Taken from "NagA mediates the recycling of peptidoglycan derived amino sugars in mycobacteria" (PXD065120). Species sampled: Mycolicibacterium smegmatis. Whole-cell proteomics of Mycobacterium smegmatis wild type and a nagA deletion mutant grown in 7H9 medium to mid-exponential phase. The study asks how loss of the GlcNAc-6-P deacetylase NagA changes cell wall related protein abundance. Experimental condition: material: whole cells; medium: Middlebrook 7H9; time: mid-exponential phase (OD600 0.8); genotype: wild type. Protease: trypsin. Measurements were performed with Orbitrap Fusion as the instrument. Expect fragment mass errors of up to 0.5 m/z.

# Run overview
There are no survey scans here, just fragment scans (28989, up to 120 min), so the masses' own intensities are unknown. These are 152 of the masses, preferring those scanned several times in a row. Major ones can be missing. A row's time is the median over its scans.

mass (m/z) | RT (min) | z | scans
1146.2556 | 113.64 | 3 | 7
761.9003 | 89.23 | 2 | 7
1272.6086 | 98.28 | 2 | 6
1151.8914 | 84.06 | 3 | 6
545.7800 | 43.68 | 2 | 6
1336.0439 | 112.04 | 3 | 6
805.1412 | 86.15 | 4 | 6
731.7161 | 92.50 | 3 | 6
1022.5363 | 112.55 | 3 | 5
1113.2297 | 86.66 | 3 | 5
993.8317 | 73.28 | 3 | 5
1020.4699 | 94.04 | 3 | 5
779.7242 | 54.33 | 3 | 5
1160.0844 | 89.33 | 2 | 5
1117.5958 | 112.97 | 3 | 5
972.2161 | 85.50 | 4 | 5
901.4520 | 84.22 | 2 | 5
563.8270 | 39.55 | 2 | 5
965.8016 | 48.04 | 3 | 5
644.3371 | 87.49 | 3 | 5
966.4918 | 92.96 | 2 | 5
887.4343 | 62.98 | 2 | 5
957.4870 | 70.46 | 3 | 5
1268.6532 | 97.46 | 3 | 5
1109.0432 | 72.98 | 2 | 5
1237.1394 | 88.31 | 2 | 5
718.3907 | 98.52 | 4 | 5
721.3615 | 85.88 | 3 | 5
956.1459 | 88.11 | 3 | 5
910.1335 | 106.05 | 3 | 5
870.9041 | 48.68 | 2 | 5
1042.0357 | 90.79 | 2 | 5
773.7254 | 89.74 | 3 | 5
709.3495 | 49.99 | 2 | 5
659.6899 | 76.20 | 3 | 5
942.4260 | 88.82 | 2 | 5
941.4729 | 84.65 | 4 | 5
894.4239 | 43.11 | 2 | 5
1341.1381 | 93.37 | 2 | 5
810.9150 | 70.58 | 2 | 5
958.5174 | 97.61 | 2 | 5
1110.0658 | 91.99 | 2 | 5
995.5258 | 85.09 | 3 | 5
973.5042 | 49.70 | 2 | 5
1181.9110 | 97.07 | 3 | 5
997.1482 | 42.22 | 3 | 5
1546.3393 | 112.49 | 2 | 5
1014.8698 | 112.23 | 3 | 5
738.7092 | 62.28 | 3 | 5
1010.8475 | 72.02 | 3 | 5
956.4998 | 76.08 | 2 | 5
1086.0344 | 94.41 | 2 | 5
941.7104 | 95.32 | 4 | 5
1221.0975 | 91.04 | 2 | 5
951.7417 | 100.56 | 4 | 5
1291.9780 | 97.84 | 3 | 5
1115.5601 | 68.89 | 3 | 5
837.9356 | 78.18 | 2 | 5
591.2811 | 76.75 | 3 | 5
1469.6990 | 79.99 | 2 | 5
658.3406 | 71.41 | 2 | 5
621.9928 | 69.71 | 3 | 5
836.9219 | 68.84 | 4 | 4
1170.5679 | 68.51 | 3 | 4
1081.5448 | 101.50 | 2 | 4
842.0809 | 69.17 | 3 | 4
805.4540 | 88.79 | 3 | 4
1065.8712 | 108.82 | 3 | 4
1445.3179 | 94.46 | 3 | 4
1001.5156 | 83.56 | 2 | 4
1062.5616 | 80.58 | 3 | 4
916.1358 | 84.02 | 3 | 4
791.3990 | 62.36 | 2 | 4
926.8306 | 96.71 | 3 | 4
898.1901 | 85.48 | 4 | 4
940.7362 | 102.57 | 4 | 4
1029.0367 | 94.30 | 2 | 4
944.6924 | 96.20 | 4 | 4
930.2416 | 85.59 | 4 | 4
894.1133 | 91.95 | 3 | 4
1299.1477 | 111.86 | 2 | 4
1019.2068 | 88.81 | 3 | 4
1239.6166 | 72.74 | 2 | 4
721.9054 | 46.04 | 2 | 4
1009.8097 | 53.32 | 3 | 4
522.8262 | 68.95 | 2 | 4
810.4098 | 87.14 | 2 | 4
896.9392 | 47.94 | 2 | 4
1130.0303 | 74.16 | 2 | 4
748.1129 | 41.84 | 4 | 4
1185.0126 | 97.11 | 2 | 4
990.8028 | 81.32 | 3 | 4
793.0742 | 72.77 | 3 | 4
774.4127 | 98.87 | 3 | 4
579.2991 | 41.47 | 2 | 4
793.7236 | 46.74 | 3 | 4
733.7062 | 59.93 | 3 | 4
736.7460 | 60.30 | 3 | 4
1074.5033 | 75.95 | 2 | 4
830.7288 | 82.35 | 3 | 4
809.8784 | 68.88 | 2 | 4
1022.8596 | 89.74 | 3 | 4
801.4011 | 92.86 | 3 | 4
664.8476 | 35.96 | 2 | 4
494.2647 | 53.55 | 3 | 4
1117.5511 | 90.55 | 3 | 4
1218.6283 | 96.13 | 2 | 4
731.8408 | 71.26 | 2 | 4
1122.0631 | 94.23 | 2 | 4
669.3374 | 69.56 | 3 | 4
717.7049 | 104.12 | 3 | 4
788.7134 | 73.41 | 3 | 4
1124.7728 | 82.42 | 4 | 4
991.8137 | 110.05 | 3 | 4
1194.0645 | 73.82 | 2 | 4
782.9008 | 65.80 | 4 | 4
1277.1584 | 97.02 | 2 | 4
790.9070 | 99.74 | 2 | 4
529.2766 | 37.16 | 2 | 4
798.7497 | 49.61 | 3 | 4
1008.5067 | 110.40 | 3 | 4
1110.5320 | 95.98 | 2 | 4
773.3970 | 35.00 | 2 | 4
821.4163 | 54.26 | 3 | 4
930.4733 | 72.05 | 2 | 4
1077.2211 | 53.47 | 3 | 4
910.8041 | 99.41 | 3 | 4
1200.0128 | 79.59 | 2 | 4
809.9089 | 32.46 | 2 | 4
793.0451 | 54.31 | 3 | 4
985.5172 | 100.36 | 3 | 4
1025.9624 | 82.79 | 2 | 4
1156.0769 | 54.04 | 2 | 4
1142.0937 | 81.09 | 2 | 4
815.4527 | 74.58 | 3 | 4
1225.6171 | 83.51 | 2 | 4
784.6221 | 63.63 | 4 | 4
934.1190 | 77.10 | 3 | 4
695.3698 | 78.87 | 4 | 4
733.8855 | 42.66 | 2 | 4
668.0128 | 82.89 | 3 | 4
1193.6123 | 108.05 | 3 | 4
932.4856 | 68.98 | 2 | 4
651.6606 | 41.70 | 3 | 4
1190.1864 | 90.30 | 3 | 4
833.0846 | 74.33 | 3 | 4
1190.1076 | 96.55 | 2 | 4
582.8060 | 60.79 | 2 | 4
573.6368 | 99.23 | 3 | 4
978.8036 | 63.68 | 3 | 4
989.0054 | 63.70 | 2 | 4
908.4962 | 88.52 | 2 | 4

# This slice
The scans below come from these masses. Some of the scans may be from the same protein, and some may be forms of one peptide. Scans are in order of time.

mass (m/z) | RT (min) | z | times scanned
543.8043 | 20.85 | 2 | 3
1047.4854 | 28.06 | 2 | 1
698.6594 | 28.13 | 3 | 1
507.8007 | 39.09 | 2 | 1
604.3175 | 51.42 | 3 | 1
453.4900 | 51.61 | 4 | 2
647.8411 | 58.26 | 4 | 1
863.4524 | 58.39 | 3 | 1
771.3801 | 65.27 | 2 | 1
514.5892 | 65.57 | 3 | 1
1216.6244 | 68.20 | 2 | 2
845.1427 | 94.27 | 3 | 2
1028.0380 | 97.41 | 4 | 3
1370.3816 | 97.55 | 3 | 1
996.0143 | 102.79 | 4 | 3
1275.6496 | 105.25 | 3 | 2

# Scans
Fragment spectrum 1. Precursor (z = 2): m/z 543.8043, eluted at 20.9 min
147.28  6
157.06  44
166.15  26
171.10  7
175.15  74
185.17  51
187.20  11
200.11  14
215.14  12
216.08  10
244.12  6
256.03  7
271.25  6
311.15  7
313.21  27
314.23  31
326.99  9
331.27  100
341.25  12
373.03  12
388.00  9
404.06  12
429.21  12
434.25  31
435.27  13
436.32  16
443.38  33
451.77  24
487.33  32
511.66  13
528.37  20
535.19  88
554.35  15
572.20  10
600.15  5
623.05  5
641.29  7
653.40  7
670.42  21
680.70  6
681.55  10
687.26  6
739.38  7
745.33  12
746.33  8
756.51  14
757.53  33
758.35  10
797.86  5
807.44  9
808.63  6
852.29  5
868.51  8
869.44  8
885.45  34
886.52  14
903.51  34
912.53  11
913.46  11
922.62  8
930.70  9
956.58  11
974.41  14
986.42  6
Peak labels: y1 +R (175.15) | y2 +R (331.27) | y6^2 (388.00) | y7^2 +Q (451.77) | y8^2 +A (487.33) | b2 +LA (185.17) | b3 +Q (313.21) | b5 +SQ (528.37) | b6 +L (641.29) | b7 +D (756.51) | b8 +R (912.53) | y2-NH3 (314.23) | y4-H2O^2 (271.25) | y5-NH3 (670.42) | y7-NH3 (885.45) | b7-NH3 (739.38) | a2 or y1-H2O (157.06) | parent-H2O^2 (535.19) | y7-NH3 13C (886.52)
Plausible peptides:
  LAQSQLDRR (99%)

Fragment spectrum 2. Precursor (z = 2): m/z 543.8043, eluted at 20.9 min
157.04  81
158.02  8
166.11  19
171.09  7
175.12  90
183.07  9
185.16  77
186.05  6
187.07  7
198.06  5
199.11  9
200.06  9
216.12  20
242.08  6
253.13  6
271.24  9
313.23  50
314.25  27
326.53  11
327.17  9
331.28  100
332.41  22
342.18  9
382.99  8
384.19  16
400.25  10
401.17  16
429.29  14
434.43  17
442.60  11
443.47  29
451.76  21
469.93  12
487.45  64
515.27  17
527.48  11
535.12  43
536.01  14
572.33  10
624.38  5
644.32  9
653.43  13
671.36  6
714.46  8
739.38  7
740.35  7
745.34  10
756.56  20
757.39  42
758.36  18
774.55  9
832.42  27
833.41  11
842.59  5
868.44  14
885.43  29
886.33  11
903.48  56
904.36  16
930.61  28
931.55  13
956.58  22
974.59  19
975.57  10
Same precursor as scan 1 and at about the same time. The peaks in common include that scan's b2, b3, y1, y2, y7^2 and y8^2.
Peak labels: y1 +R (175.12) | y2 +R (331.28) | y6 (774.55) | y7^2 +Q (451.76) | y8^2 +A (487.45) | b2 +LA (185.16) | b3 +Q (313.23) | b4 +S (400.25) | y3-NH3 (429.29) | y6-NH3 (757.39) | y8-NH3 (956.58) | b6-NH3 (624.38) | b7-NH3 (739.38) | a2 or y1-H2O (157.04) | parent-H2O^2 (535.12) | y6-NH3 13C (758.36)
Plausible peptides:
  LAQSQLDRR (99%)

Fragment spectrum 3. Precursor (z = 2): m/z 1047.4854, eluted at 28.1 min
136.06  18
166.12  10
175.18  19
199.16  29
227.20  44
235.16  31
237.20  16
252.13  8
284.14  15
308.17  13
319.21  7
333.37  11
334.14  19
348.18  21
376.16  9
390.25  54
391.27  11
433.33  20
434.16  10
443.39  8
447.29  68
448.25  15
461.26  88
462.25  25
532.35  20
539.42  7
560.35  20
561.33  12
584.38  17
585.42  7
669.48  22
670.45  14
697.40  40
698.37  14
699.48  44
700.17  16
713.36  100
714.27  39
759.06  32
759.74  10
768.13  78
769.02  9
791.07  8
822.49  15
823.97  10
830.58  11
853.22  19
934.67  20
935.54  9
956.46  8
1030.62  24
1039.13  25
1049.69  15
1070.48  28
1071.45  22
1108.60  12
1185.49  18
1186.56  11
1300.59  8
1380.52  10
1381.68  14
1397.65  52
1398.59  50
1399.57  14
Peak labels: y1 +R (175.18) | y4 +NSA (447.29) | y6 +HE (713.36) | y9 +GAD (956.46) | y10 +N (1070.48) | y11 +D (1185.49) | y12 +D (1300.59) | y13 +P (1397.65) | y13^2 (699.48) | y14^2 +H (768.13) | y17^2 +YAV (934.67) | b2 +LI (227.20) | b3 +Y (390.25) | b4 +A (461.26) | b5 +V (560.35) | b6 +H (697.40) | b13 (1381.68) | y11-H2O^2 (584.38) | y13-NH3 (1380.52) | y14-H2O^2 (759.06) | b4-H2O (443.39) | a2 (199.16) | a4 (433.33) | a5 (532.35) | a6 (669.48) | immonium Y (136.06) | b3 13C (391.27) | y4 13C (448.25) | b4 13C (462.25) | b6 13C (698.37) | y6 13C (714.27) | y10 13C (1071.45) | y11 13C (1186.56) | y13 13C (1398.59)
Plausible peptides:
  LIYAVHPDDNGADHENSAR (99%)

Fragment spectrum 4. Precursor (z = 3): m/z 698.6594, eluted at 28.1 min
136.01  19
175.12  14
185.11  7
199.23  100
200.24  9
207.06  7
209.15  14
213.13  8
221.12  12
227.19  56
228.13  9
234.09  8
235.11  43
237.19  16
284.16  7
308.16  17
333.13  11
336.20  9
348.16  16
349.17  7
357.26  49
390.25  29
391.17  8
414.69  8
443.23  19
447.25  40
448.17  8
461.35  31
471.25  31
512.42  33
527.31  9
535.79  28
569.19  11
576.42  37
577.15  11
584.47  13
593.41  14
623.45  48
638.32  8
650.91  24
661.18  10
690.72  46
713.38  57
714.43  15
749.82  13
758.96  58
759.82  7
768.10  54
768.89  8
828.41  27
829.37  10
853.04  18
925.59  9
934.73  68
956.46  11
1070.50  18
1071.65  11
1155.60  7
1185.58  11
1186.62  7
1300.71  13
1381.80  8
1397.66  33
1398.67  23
Same neutral mass as scan 3, at another charge and at about the same time. The peaks in common include that scan's y6, y9, y10, y11, y12, y13, y14^2 and y17^2.
Peak labels: y1 +R (175.12) | y3 +SA (333.13) | y4 +N (447.25) | y5 +E (576.42) | y6 +H (713.38) | y6^2 (357.26) | y7 +D (828.41) | y7^2 (414.69) | y9 +GA (956.46) | y10 +N (1070.50) | y10^2 (535.79) | y11 +D (1185.58) | y11^2 (593.41) | y12 +D (1300.71) | y12^2 (650.91) | y13 +P (1397.66) | y14^2 +H (768.10) | y14^3 (512.42) | y16^2 +AV (853.04) | y16^3 (569.19) | y17^2 +Y (934.73) | y17^3 (623.45) | y18^3 +I (661.18) | b2 +LI (227.19) | b3 +Y (390.25) | b4 +A (461.35) | b13 (1381.80) | y11-H2O^2 (584.47) | y14-H2O^2 (758.96) | b2-H2O (209.15) | b4-H2O (443.23) | a2 (199.23) | immonium Y (136.01) | b3 13C (391.17) | y4 13C (448.17) | y6 13C (714.43) | y7 13C (829.37) | y10 13C (1071.65) | y11 13C (1186.62) | y13 13C (1398.67)
Plausible peptides:
  LIYAVHPDDNGADHENSAR (99%)

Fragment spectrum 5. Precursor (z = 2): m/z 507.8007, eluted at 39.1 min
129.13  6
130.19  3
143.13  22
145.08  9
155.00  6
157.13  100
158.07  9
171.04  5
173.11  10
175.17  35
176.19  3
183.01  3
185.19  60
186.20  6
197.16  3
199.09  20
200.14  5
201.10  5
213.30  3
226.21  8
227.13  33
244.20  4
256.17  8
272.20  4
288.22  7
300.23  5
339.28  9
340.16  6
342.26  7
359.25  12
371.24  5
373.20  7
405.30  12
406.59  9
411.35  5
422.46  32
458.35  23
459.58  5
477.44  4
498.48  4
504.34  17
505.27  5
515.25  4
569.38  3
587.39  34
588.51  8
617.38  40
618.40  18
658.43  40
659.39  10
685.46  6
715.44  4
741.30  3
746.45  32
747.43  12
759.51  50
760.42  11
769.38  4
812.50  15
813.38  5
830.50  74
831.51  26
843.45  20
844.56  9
Peak labels: y1 +R (175.17) | y2 +I (288.22) | y3 +A (359.25) | y4 +V (458.35) | y5 +E (587.39) | y6 +A (658.43) | y7 +T (759.51) | y8 +A (830.50) | b2 +AL (185.19) | b3 +A (256.17) | y3-NH3 (342.26) | y5-H2O (569.38) | b4-H2O (339.28) | a2 (157.13) | y8-H2O or a9 (812.50) | y5 13C (588.51) | y6 13C (659.39) | y7 13C (760.42) | y8 13C (831.51)
Plausible peptides:
  ALATAEVAIR (99%)

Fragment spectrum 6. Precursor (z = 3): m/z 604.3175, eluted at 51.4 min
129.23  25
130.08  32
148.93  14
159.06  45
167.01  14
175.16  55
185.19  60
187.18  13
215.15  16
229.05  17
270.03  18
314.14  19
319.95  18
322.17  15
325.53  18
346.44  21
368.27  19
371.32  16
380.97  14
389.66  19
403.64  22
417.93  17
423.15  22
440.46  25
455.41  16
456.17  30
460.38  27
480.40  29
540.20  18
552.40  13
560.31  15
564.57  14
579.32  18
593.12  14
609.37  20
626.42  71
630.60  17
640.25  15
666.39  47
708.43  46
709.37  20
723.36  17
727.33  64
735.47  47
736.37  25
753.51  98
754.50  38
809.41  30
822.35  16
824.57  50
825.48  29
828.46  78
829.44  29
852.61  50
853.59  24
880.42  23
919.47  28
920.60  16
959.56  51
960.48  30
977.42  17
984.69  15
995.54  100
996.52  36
Peak labels: y1 +R (175.16) | y3 +QH (440.46) | y4 +W (626.42) | y5 +T (727.33) | y6 +T (828.46) | y7 +M (959.56) | y7^2 (480.40) | b4 (456.17) | b6 +PL (666.39) | b7 +S (753.51) | b8 +V (852.61) | y3-NH3 (423.15) | y4-NH3 (609.37) | b8-H2O^2 (417.93) | b3-NH3 or b7-H2O^2 (368.27) | immonium W (159.06) | b7 13C (754.50) | y6 13C (829.44) | b8 13C (853.59) | y7 13C (960.48)
Plausible peptides:
  LRDAPLSVMTTWQHR (99%)

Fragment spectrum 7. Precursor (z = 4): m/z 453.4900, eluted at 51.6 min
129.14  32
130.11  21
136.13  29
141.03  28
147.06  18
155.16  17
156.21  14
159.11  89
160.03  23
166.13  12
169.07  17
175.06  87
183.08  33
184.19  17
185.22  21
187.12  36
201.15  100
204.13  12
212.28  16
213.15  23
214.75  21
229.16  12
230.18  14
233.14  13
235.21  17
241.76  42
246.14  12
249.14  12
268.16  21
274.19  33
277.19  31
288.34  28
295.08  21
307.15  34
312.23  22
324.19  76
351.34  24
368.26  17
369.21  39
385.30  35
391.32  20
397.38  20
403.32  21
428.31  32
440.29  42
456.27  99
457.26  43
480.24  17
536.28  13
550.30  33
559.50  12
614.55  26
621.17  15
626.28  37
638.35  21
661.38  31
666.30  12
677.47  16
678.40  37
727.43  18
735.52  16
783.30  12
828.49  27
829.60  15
The same neutral mass as scan 6, at another charge and at about the same time. Shared peaks include scan 6's b4, b6, y1, y3, y4, y5, y6 and y7^2.
Peak labels: y1 +R (175.06) | y2 +H (312.23) | y3 +Q (440.29) | y4 +W (626.28) | y5 +T (727.43) | y6 +T (828.49) | y7^2 +M (480.24) | y11^2 (678.40) | b3 +LRD (385.30) | b4 +A (456.27) | b5^2 +P (277.19) | b6 +L (666.30) | b5-NH3 (536.28) | b3-NH3 or b7-H2O^2 (368.26) | immonium W (159.11) | y6 13C (829.60)
Plausible peptides:
  LRDAPLSVMTTWQHR (99%)

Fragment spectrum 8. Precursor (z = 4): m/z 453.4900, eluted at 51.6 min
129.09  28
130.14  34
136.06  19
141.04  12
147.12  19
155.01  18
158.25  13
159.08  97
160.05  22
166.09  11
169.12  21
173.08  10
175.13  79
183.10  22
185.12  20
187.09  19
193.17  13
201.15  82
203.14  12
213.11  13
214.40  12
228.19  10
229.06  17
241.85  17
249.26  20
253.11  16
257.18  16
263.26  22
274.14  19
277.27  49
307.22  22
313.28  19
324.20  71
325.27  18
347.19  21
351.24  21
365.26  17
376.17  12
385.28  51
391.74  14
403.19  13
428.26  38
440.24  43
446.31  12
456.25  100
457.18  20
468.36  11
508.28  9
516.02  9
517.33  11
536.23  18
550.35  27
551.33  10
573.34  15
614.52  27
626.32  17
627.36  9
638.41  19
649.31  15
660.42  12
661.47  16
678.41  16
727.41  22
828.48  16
The same precursor as scan 7 and at about the same time. Recurring here: scan 7's b4, b5^2, y1, y3, y4, y5, y6 and y11^2.
Peak labels: y1 +R (175.13) | y3 +QH (440.24) | y4 +W (626.32) | y5 +T (727.41) | y6 +T (828.48) | y9^2 +SVM (573.34) | y11^2 +PL (678.41) | b3 +LRD (385.28) | b3^2 (193.17) | b4 +A (456.25) | b5^2 +P (277.27) | a4 (428.26) | a6 (638.41) | immonium W (159.08) | b4 13C (457.18)
Plausible peptides:
  LRDAPLSVMTTWQHR (99%)

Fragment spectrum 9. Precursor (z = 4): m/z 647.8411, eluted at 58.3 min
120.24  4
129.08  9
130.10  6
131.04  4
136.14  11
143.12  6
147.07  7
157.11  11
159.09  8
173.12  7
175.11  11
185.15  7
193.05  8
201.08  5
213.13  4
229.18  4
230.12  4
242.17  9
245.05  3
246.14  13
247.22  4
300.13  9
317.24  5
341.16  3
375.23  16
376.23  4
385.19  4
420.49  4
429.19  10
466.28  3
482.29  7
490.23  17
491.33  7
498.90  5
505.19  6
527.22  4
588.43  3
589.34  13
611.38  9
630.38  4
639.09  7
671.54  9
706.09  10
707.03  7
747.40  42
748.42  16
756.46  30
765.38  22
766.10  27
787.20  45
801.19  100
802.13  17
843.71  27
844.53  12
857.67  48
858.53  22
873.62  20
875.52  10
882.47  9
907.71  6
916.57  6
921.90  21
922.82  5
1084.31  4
Peak labels: y1 +R (175.11) | y2 +A (246.14) | y3 +E (375.23) | y4 +D (490.23) | y5 +V (589.34) | y7 +TG (747.40) | y8 +Q (875.52) | b4 (482.29) | b5 +E (611.38) | b7 +FD (873.62) | b12^2 (671.54) | b14^2 +ST (765.38) | b15^2 +A (801.19) | b16^2 +L (857.67) | b17^2 +Q (921.90) | y1-H2O (157.11) | y2-NH3 (229.18) | b13-H2O^2 (706.09) | b14-H2O^2 (756.46) | a1 (129.08) | a2 or b4^2 (242.17) | immonium F (120.24) | y3 13C (376.23) | y4 13C (491.33) | y7 13C (748.42)
Plausible peptides:
  RILVEFDGRPSASTALQTGVDEAR (99%)

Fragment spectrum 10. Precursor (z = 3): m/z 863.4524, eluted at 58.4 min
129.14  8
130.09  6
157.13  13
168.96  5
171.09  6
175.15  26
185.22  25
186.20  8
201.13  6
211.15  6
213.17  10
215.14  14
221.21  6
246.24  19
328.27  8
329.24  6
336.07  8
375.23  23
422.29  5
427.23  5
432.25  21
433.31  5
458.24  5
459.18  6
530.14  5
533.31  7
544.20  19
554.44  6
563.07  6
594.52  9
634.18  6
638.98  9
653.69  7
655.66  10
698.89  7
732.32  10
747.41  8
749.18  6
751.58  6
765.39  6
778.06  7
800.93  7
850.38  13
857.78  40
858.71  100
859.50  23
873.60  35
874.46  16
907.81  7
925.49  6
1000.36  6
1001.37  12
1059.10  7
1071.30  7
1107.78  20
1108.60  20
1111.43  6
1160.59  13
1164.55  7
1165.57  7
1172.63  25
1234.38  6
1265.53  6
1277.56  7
The same neutral mass as scan 9, at another charge and at about the same time. Shared peaks include that scan's b7, b14^2, b15^2, y1, y2, y3 and y7.
Peak labels: y1 +R (175.15) | y2 +A (246.24) | y3 +E (375.23) | y7 (747.41) | y11 (1160.59) | y17^2 (858.71) | b7 (873.60) | b9^2 +GR (544.20) | b14^2 (765.39) | b15^2 +A (800.93) | b21^2 (1107.78) | y1-H2O (157.13) | a1 (129.14) | b7 13C (874.46)
Plausible peptides:
  RILVEFDGRPSASTALQTGVDEAR (90%)

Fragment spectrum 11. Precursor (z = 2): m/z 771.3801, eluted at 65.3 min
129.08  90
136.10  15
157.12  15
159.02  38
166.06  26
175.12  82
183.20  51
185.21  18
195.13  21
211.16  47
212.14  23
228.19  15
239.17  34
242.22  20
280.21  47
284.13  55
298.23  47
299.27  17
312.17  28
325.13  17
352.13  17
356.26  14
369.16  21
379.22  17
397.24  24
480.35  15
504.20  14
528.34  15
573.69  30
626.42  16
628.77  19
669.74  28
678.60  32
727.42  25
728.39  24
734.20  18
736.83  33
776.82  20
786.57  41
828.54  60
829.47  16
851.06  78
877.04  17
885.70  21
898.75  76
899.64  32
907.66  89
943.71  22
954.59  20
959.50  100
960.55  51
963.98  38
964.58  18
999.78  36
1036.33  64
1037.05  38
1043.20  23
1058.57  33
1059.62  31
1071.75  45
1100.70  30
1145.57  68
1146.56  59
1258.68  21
Compared with scan 6, the neutral mass is about 269.19 Da lighter. The peaks in common include that scan's y1, y4, y5, y6, y7 and y7^2. Shifted by that mass: that scan's b6 to 397.24 (b4 here).
Peak labels: y1 +R (175.12) | y2 +H (312.17) | y4 +WQ (626.42) | y5 +T (727.42) | y6 +T (828.54) | y7 +M (959.50) | y7^2 (480.35) | y8 +V (1058.57) | y9 +S (1145.57) | y10 +L (1258.68) | y11^2 +P (678.60) | b3 +DAP (284.13) | b4 +L (397.24) | y1-H2O (157.12) | b4-H2O (379.22) | a4 (369.16) | y6 13C (829.47) | y7 13C (960.55) | y9 13C (1146.56)
Plausible peptides:
  DAPLSVMTTWQHR (99%)

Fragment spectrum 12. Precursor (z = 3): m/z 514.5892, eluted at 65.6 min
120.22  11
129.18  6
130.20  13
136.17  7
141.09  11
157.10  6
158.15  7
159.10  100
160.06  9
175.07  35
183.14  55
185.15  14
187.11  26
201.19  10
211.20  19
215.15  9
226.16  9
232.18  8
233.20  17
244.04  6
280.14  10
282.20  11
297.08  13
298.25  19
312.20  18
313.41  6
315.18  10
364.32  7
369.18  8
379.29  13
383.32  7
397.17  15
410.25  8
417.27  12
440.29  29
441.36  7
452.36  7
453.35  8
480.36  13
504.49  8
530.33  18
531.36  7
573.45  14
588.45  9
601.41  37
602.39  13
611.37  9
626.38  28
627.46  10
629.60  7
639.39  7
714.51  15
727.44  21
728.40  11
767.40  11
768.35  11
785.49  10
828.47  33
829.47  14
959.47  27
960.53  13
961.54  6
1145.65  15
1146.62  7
The same neutral mass as scan 11, in a different charge state and at about the same time. Recurring here: that scan's y1, y2, y4, y5, y6, y7, y7^2 and y9.
Peak labels: y1 +R (175.07) | y2 +H (312.20) | y3 +Q (440.29) | y4 +W (626.38) | y5 +T (727.44) | y5^2 (364.32) | y6 +T (828.47) | y7 +M (959.47) | y7^2 (480.36) | y9 +SV (1145.65) | y9^2 (573.45) | b2 +DA (187.11) | b4 +PL (397.17) | y1-NH3 (158.15) | b4-H2O (379.29) | a4 (369.18) | immonium W (159.10) | y3 13C (441.36) | y4 13C (627.46) | y5 13C (728.40) | y6 13C (829.47) | y7 13C (960.53) | y9 13C (1146.62)
Plausible peptides:
  DAPLSVMTTWQHR (99%)

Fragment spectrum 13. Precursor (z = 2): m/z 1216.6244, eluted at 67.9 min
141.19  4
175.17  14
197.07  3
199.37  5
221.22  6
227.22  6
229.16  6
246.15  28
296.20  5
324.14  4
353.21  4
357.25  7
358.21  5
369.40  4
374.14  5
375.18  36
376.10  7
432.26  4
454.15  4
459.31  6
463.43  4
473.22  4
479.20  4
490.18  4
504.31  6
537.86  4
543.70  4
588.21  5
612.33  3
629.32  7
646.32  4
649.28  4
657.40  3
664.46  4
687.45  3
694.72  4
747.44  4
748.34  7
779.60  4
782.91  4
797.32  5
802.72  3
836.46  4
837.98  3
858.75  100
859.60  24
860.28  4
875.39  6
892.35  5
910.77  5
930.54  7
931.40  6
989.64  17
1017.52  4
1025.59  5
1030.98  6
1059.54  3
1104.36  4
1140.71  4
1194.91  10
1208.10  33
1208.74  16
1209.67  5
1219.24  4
Relative to scan 9, the neutral mass is about 156.10 Da lighter. Recurring here: scan 9's y1, y2, y3, y4, y7 and y8.
Peak labels: y1 +R (175.17) | y2 +A (246.15) | y3 +E (375.18) | y4 +D (490.18) | y6 +GV (646.32) | y7 +T (747.44) | y8 +Q (875.39) | y10 +AL (1059.54) | y17^2 (858.75) | y19^2 +FD (989.64) | b2 +IL (227.22) | b8 (930.54) | y2-NH3 (229.16) | y3-H2O (357.25) | y4-NH3 (473.22) | y6-NH3 (629.32) | parent-H2O^2 (1208.10) | y3 13C (376.10)
Plausible peptides:
  ILVEFDGRPSASTALQTGVDEAR (99%)

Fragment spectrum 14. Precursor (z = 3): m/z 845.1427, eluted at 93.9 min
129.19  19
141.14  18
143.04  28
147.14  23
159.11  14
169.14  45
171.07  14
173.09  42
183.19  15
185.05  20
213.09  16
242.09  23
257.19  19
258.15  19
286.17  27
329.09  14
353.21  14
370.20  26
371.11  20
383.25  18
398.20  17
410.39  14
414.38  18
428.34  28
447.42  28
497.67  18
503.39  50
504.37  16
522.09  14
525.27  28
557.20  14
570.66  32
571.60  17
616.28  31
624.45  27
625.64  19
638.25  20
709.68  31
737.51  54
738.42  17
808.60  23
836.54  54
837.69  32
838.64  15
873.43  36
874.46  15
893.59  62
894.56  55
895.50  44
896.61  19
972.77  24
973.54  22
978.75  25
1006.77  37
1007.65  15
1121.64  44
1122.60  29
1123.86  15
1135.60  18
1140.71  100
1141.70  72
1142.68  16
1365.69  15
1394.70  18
Peak labels: y1 +K (147.14) | y4 +WAV (503.39) | y5 +I (616.28) | y8 +DAA (873.43) | y11 +PAV (1140.71) | b4 (428.34) | b5 +P (525.27) | b6 +V (624.45) | b7 +I (737.51) | b8 +V (836.54) | b9 +G (893.59) | b9^2 (447.42) | b10 +I (1006.77) | b11 +D (1121.64) | y1-H2O (129.19) | b2-H2O (183.19) | a2 (173.09) | a8 (808.60) | immonium W (159.11) | y4 13C (504.37) | b7 13C (738.42) | b8 13C (837.69) | y8 13C (874.46) | b10 13C (1007.65) | b11 13C (1122.60) | y11 13C (1141.70)
Plausible peptides:
  SIARPVIVGIDGSQPAVDAAIWAVK (99%)

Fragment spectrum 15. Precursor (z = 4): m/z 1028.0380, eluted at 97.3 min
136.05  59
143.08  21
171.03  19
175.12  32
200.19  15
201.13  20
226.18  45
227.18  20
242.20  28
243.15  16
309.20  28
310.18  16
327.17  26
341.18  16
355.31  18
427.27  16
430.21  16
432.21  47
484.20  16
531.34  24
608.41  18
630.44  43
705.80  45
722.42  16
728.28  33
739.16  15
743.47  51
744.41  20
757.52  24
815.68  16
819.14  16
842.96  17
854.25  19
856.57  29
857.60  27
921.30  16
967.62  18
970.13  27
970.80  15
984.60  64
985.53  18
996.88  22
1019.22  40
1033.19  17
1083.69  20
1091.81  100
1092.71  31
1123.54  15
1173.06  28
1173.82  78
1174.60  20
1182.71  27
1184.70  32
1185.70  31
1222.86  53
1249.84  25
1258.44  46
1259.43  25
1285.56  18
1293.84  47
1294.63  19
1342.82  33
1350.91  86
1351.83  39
Peak labels: y1 +R (175.12) | y4 +GAE (432.21) | y5 +V (531.34) | y6 +V (630.44) | y7 +I (743.47) | y8 +L (856.57) | y9 +Q (984.60) | y10 +V (1083.69) | y11 +T (1184.70) | b2^2 +KR (143.08) | b19^2 (1091.81) | b19^3 (728.28) | b20^2 +Y (1173.06) | b21^2 +V (1222.86) | b21^3 (815.68) | b22^2 +A (1258.44) | b23^2 +A (1293.84) | b24^2 +N (1350.91) | y9-NH3 (967.62) | b3-H2O (430.21) | immonium Y (136.05) | y7 13C (744.41) | y9 13C (985.53)
Plausible peptides:
  KRYPELDLELITDHGNTADYVAANPQTVQLIVVGAER (90%)

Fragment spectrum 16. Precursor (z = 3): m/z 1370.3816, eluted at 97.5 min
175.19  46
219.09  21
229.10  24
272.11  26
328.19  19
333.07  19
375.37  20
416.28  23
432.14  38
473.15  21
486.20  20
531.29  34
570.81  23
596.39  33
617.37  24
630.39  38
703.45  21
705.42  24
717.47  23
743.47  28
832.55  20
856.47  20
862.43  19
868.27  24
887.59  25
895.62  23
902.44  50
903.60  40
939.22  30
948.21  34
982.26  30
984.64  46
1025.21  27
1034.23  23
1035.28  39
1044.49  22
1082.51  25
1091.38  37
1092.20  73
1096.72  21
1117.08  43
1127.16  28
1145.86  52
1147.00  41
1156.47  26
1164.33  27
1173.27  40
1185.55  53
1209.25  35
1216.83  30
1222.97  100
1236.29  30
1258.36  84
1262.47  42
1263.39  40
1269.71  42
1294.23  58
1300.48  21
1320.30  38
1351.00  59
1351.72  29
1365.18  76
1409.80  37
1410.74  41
Same neutral mass as scan 15, in a different charge state and at about the same time. The peaks in common include that scan's b24^2, y1, y4, y5, y6, y7, y8 and y9.
Peak labels: y1 +R (175.19) | y3 +AE (375.37) | y4 +G (432.14) | y5 +V (531.29) | y6 +V (630.39) | y7 +I (743.47) | y8 +L (856.47) | y9 +Q (984.64) | y13 (1409.80) | y13^2 (705.42) | y24^2 (1262.47) | b7 (902.44) | b14^2 (862.43) | b16^2 +GN (948.21) | b18^2 +TA (1034.23) | b19^2 +D (1091.38) | b20^2 +Y (1173.27) | b21^2 +V (1222.97) | b22^2 +A (1258.36) | b24^2 +AN (1351.00) | b18-H2O^2 (1025.21) | b19-H2O^2 (1082.51)
Plausible peptides:
  KRYPELDLELITDHGNTADYVAANPQTVQLIVVGAER (99%)

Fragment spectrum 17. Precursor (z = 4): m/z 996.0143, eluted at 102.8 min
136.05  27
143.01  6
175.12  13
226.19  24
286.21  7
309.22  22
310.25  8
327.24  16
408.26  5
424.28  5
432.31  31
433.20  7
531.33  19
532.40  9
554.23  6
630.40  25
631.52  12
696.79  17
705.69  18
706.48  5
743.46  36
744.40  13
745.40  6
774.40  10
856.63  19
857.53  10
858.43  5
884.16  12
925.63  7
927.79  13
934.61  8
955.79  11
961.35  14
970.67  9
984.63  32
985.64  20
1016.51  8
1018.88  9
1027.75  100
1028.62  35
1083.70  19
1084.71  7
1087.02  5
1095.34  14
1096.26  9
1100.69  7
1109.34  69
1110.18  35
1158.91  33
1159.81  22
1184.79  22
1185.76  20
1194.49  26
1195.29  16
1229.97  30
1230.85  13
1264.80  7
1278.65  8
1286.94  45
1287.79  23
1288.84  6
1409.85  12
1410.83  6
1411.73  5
Against scan 15, this peptide measures about 128.09 Da lighter. Shared peaks include scan 15's y4, y5, y6, y7, y8, y9, y10 and y11. Shifted by that mass, divided by the ion's charge: scan 15's b19^2 to 1027.75 (b18^2 here), b20^2 to 1109.34 (b19^2 here), b21^2 to 1158.91 (b20^2 here), b22^2 to 1194.49 (b21^2 here), b23^2 to 1229.97 (b22^2 here).
Peak labels: y1 +R (175.12) | y4 +GAE (432.31) | y5 +V (531.33) | y6 +V (630.40) | y7 +I (743.46) | y8 +L (856.63) | y9 +Q (984.63) | y10 +V (1083.70) | y11 +T (1184.79) | y13 +PQ (1409.85) | y13^2 (705.69) | b6 (774.40) | b8 +LE (1016.51) | b15^2 (884.16) | b16^2 +T (934.61) | b18^2 +AD (1027.75) | b19^2 +Y (1109.34) | b20^2 +V (1158.91) | b21^2 +A (1194.49) | b22^2 +A (1229.97) | b23^2 +N (1286.94) | y2-H2O (286.21) | y18-H2O^2 (955.79) | immonium Y (136.05) | y4 13C (433.20) | y5 13C (532.40) | y6 13C (631.52) | y7 13C (744.40) | y8 13C (857.53) | y9 13C (985.64) | y10 13C (1084.71) | y11 13C (1185.76) | y13 13C (1410.83)
Plausible peptides:
  RYPELDLELITDHGNTADYVAANPQTVQLIVVGAER (99%)

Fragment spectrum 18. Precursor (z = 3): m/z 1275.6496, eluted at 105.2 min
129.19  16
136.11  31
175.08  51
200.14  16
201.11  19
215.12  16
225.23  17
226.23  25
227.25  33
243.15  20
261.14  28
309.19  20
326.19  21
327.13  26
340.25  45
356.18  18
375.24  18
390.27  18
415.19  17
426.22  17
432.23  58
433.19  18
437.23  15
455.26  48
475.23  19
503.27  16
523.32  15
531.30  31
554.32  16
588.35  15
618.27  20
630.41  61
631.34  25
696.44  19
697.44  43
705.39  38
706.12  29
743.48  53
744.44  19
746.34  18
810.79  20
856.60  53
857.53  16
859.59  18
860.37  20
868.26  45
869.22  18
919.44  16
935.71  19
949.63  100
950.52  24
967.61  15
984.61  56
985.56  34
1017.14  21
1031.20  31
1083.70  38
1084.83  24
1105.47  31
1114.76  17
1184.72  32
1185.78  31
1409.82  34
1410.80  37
Compared with scan 17, this peptide measures about 156.10 Da lighter. Shared peaks include scan 17's y6, y7, y8, y9, y10, y11, y13 and y13^2. Shifted by that mass, divided by the ion's charge: scan 17's b6 to 618.27 (b5 here), b8 to 860.37 (b7 here), b18^2 to 949.63 (b17^2 here), b19^2 to 1031.20 (b18^2 here).
Peak labels: y1 +R (175.08) | y3 +AE (375.24) | y4 +G (432.23) | y5 +V (531.30) | y6 +V (630.41) | y7 +I (743.48) | y8 +L (856.60) | y9 +Q (984.61) | y10 +V (1083.70) | y11 +T (1184.72) | y13 +PQ (1409.82) | y13^2 (705.39) | b2 +YP (261.14) | b3 +E (390.27) | b4 +L (503.27) | b5 +D (618.27) | b7 +LE (860.37) | b17^2 (949.63) | b18^2 +Y (1031.20) | y4-NH3 (415.19) | y9-NH3 (967.61) | b2-H2O (243.15) | a4 (475.23) | immonium Y (136.11) | y4 13C (433.19) | y6 13C (631.34) | y7 13C (744.44) | y8 13C (857.53) | y9 13C (985.56) | y10 13C (1084.83) | y13 13C (1410.80)
Plausible peptides:
  YPELDLELITDHGNTADYVAANPQTVQLIVVGAER (99%)

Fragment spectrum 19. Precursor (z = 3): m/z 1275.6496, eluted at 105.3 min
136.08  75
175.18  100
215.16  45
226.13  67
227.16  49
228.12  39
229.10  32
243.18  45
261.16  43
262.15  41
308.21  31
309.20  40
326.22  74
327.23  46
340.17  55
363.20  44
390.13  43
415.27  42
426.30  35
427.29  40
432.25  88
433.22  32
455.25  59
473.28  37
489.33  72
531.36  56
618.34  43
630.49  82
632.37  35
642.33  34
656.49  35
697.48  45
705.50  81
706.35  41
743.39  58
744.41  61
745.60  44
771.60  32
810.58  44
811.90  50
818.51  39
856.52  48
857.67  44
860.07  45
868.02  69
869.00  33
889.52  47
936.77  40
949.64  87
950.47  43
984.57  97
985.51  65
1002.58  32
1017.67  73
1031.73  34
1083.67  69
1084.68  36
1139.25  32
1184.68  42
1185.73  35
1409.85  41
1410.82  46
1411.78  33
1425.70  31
Same precursor as scan 18 and at about the same time. Recurring here: scan 18's y5, y6, y7, y8, y9, y10, y11 and y13.
Peak labels: y1 +R (175.18) | y4 +GAE (432.25) | y5 +V (531.36) | y6 +V (630.49) | y7 +I (743.39) | y8 +L (856.52) | y9 +Q (984.57) | y10 +V (1083.67) | y11 +T (1184.68) | y13 +PQ (1409.85) | b2 +YP (261.16) | b3 +E (390.13) | b5 +LD (618.34) | b17^2 (949.64) | immonium Y (136.08) | y4 13C (433.22) | y9 13C (985.51) | y10 13C (1084.68) | y11 13C (1185.73)
Plausible peptides:
  YPELDLELITDHGNTADYVAANPQTVQLIVVGAER (90%)

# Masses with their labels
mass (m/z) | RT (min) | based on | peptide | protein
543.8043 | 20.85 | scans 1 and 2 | LAQSQLDRR | Universal stress protein family protein (A0R2V3)
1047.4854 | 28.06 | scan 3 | LIYAVHPDDNGADHENSAR | Universal stress protein family protein (A0R2V3)
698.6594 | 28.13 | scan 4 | LIYAVHPDDNGADHENSAR | Universal stress protein family protein (A0R2V3)
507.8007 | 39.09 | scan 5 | ALATAEVAIR | Universal stress protein family protein (A0R2V3)
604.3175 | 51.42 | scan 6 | LRDAPLSVMTTWQHR | Universal stress protein family protein (A0R2V3)
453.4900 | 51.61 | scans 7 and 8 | LRDAPLSVMTTWQHR | Universal stress protein family protein (A0R2V3)
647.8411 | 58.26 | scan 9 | RILVEFDGRPSASTALQTGVDEAR | Universal stress protein family protein (A0R2V3)
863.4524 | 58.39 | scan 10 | RILVEFDGRPSASTALQTGVDEAR | Universal stress protein family protein (A0R2V3)
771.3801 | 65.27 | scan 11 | DAPLSVMTTWQHR | Universal stress protein family protein (A0R2V3)
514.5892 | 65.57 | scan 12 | DAPLSVMTTWQHR | Universal stress protein family protein (A0R2V3)
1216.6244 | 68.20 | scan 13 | ILVEFDGRPSASTALQTGVDEAR | Universal stress protein family protein (A0R2V3)
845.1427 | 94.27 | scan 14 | SIARPVIVGIDGSQPAVDAAIWAVK | Universal stress protein family protein (A0R2V3)
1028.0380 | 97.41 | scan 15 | KRYPELDLELITDHGNTADYVAANPQTVQLIVVGAER | Universal stress protein family protein (A0R2V3)
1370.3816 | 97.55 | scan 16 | KRYPELDLELITDHGNTADYVAANPQTVQLIVVGAER | Universal stress protein family protein (A0R2V3)
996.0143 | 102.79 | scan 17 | RYPELDLELITDHGNTADYVAANPQTVQLIVVGAER | Universal stress protein family protein (A0R2V3)
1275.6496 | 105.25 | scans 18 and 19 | YPELDLELITDHGNTADYVAANPQTVQLIVVGAER | Universal stress protein family protein (A0R2V3)

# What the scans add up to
- Scans 1, 2, 3, 4, 5, 6, 7, 8, 9, 10, 11, 12, 13, 14, 15, 16, 17, 18 and 19: 11 peptides of Universal stress protein family protein (MSMEG_5245, A0R2V3). These scans cover residues 2-26, 37-65, 144-182, 198-206 and 212-248 of its 280 residues.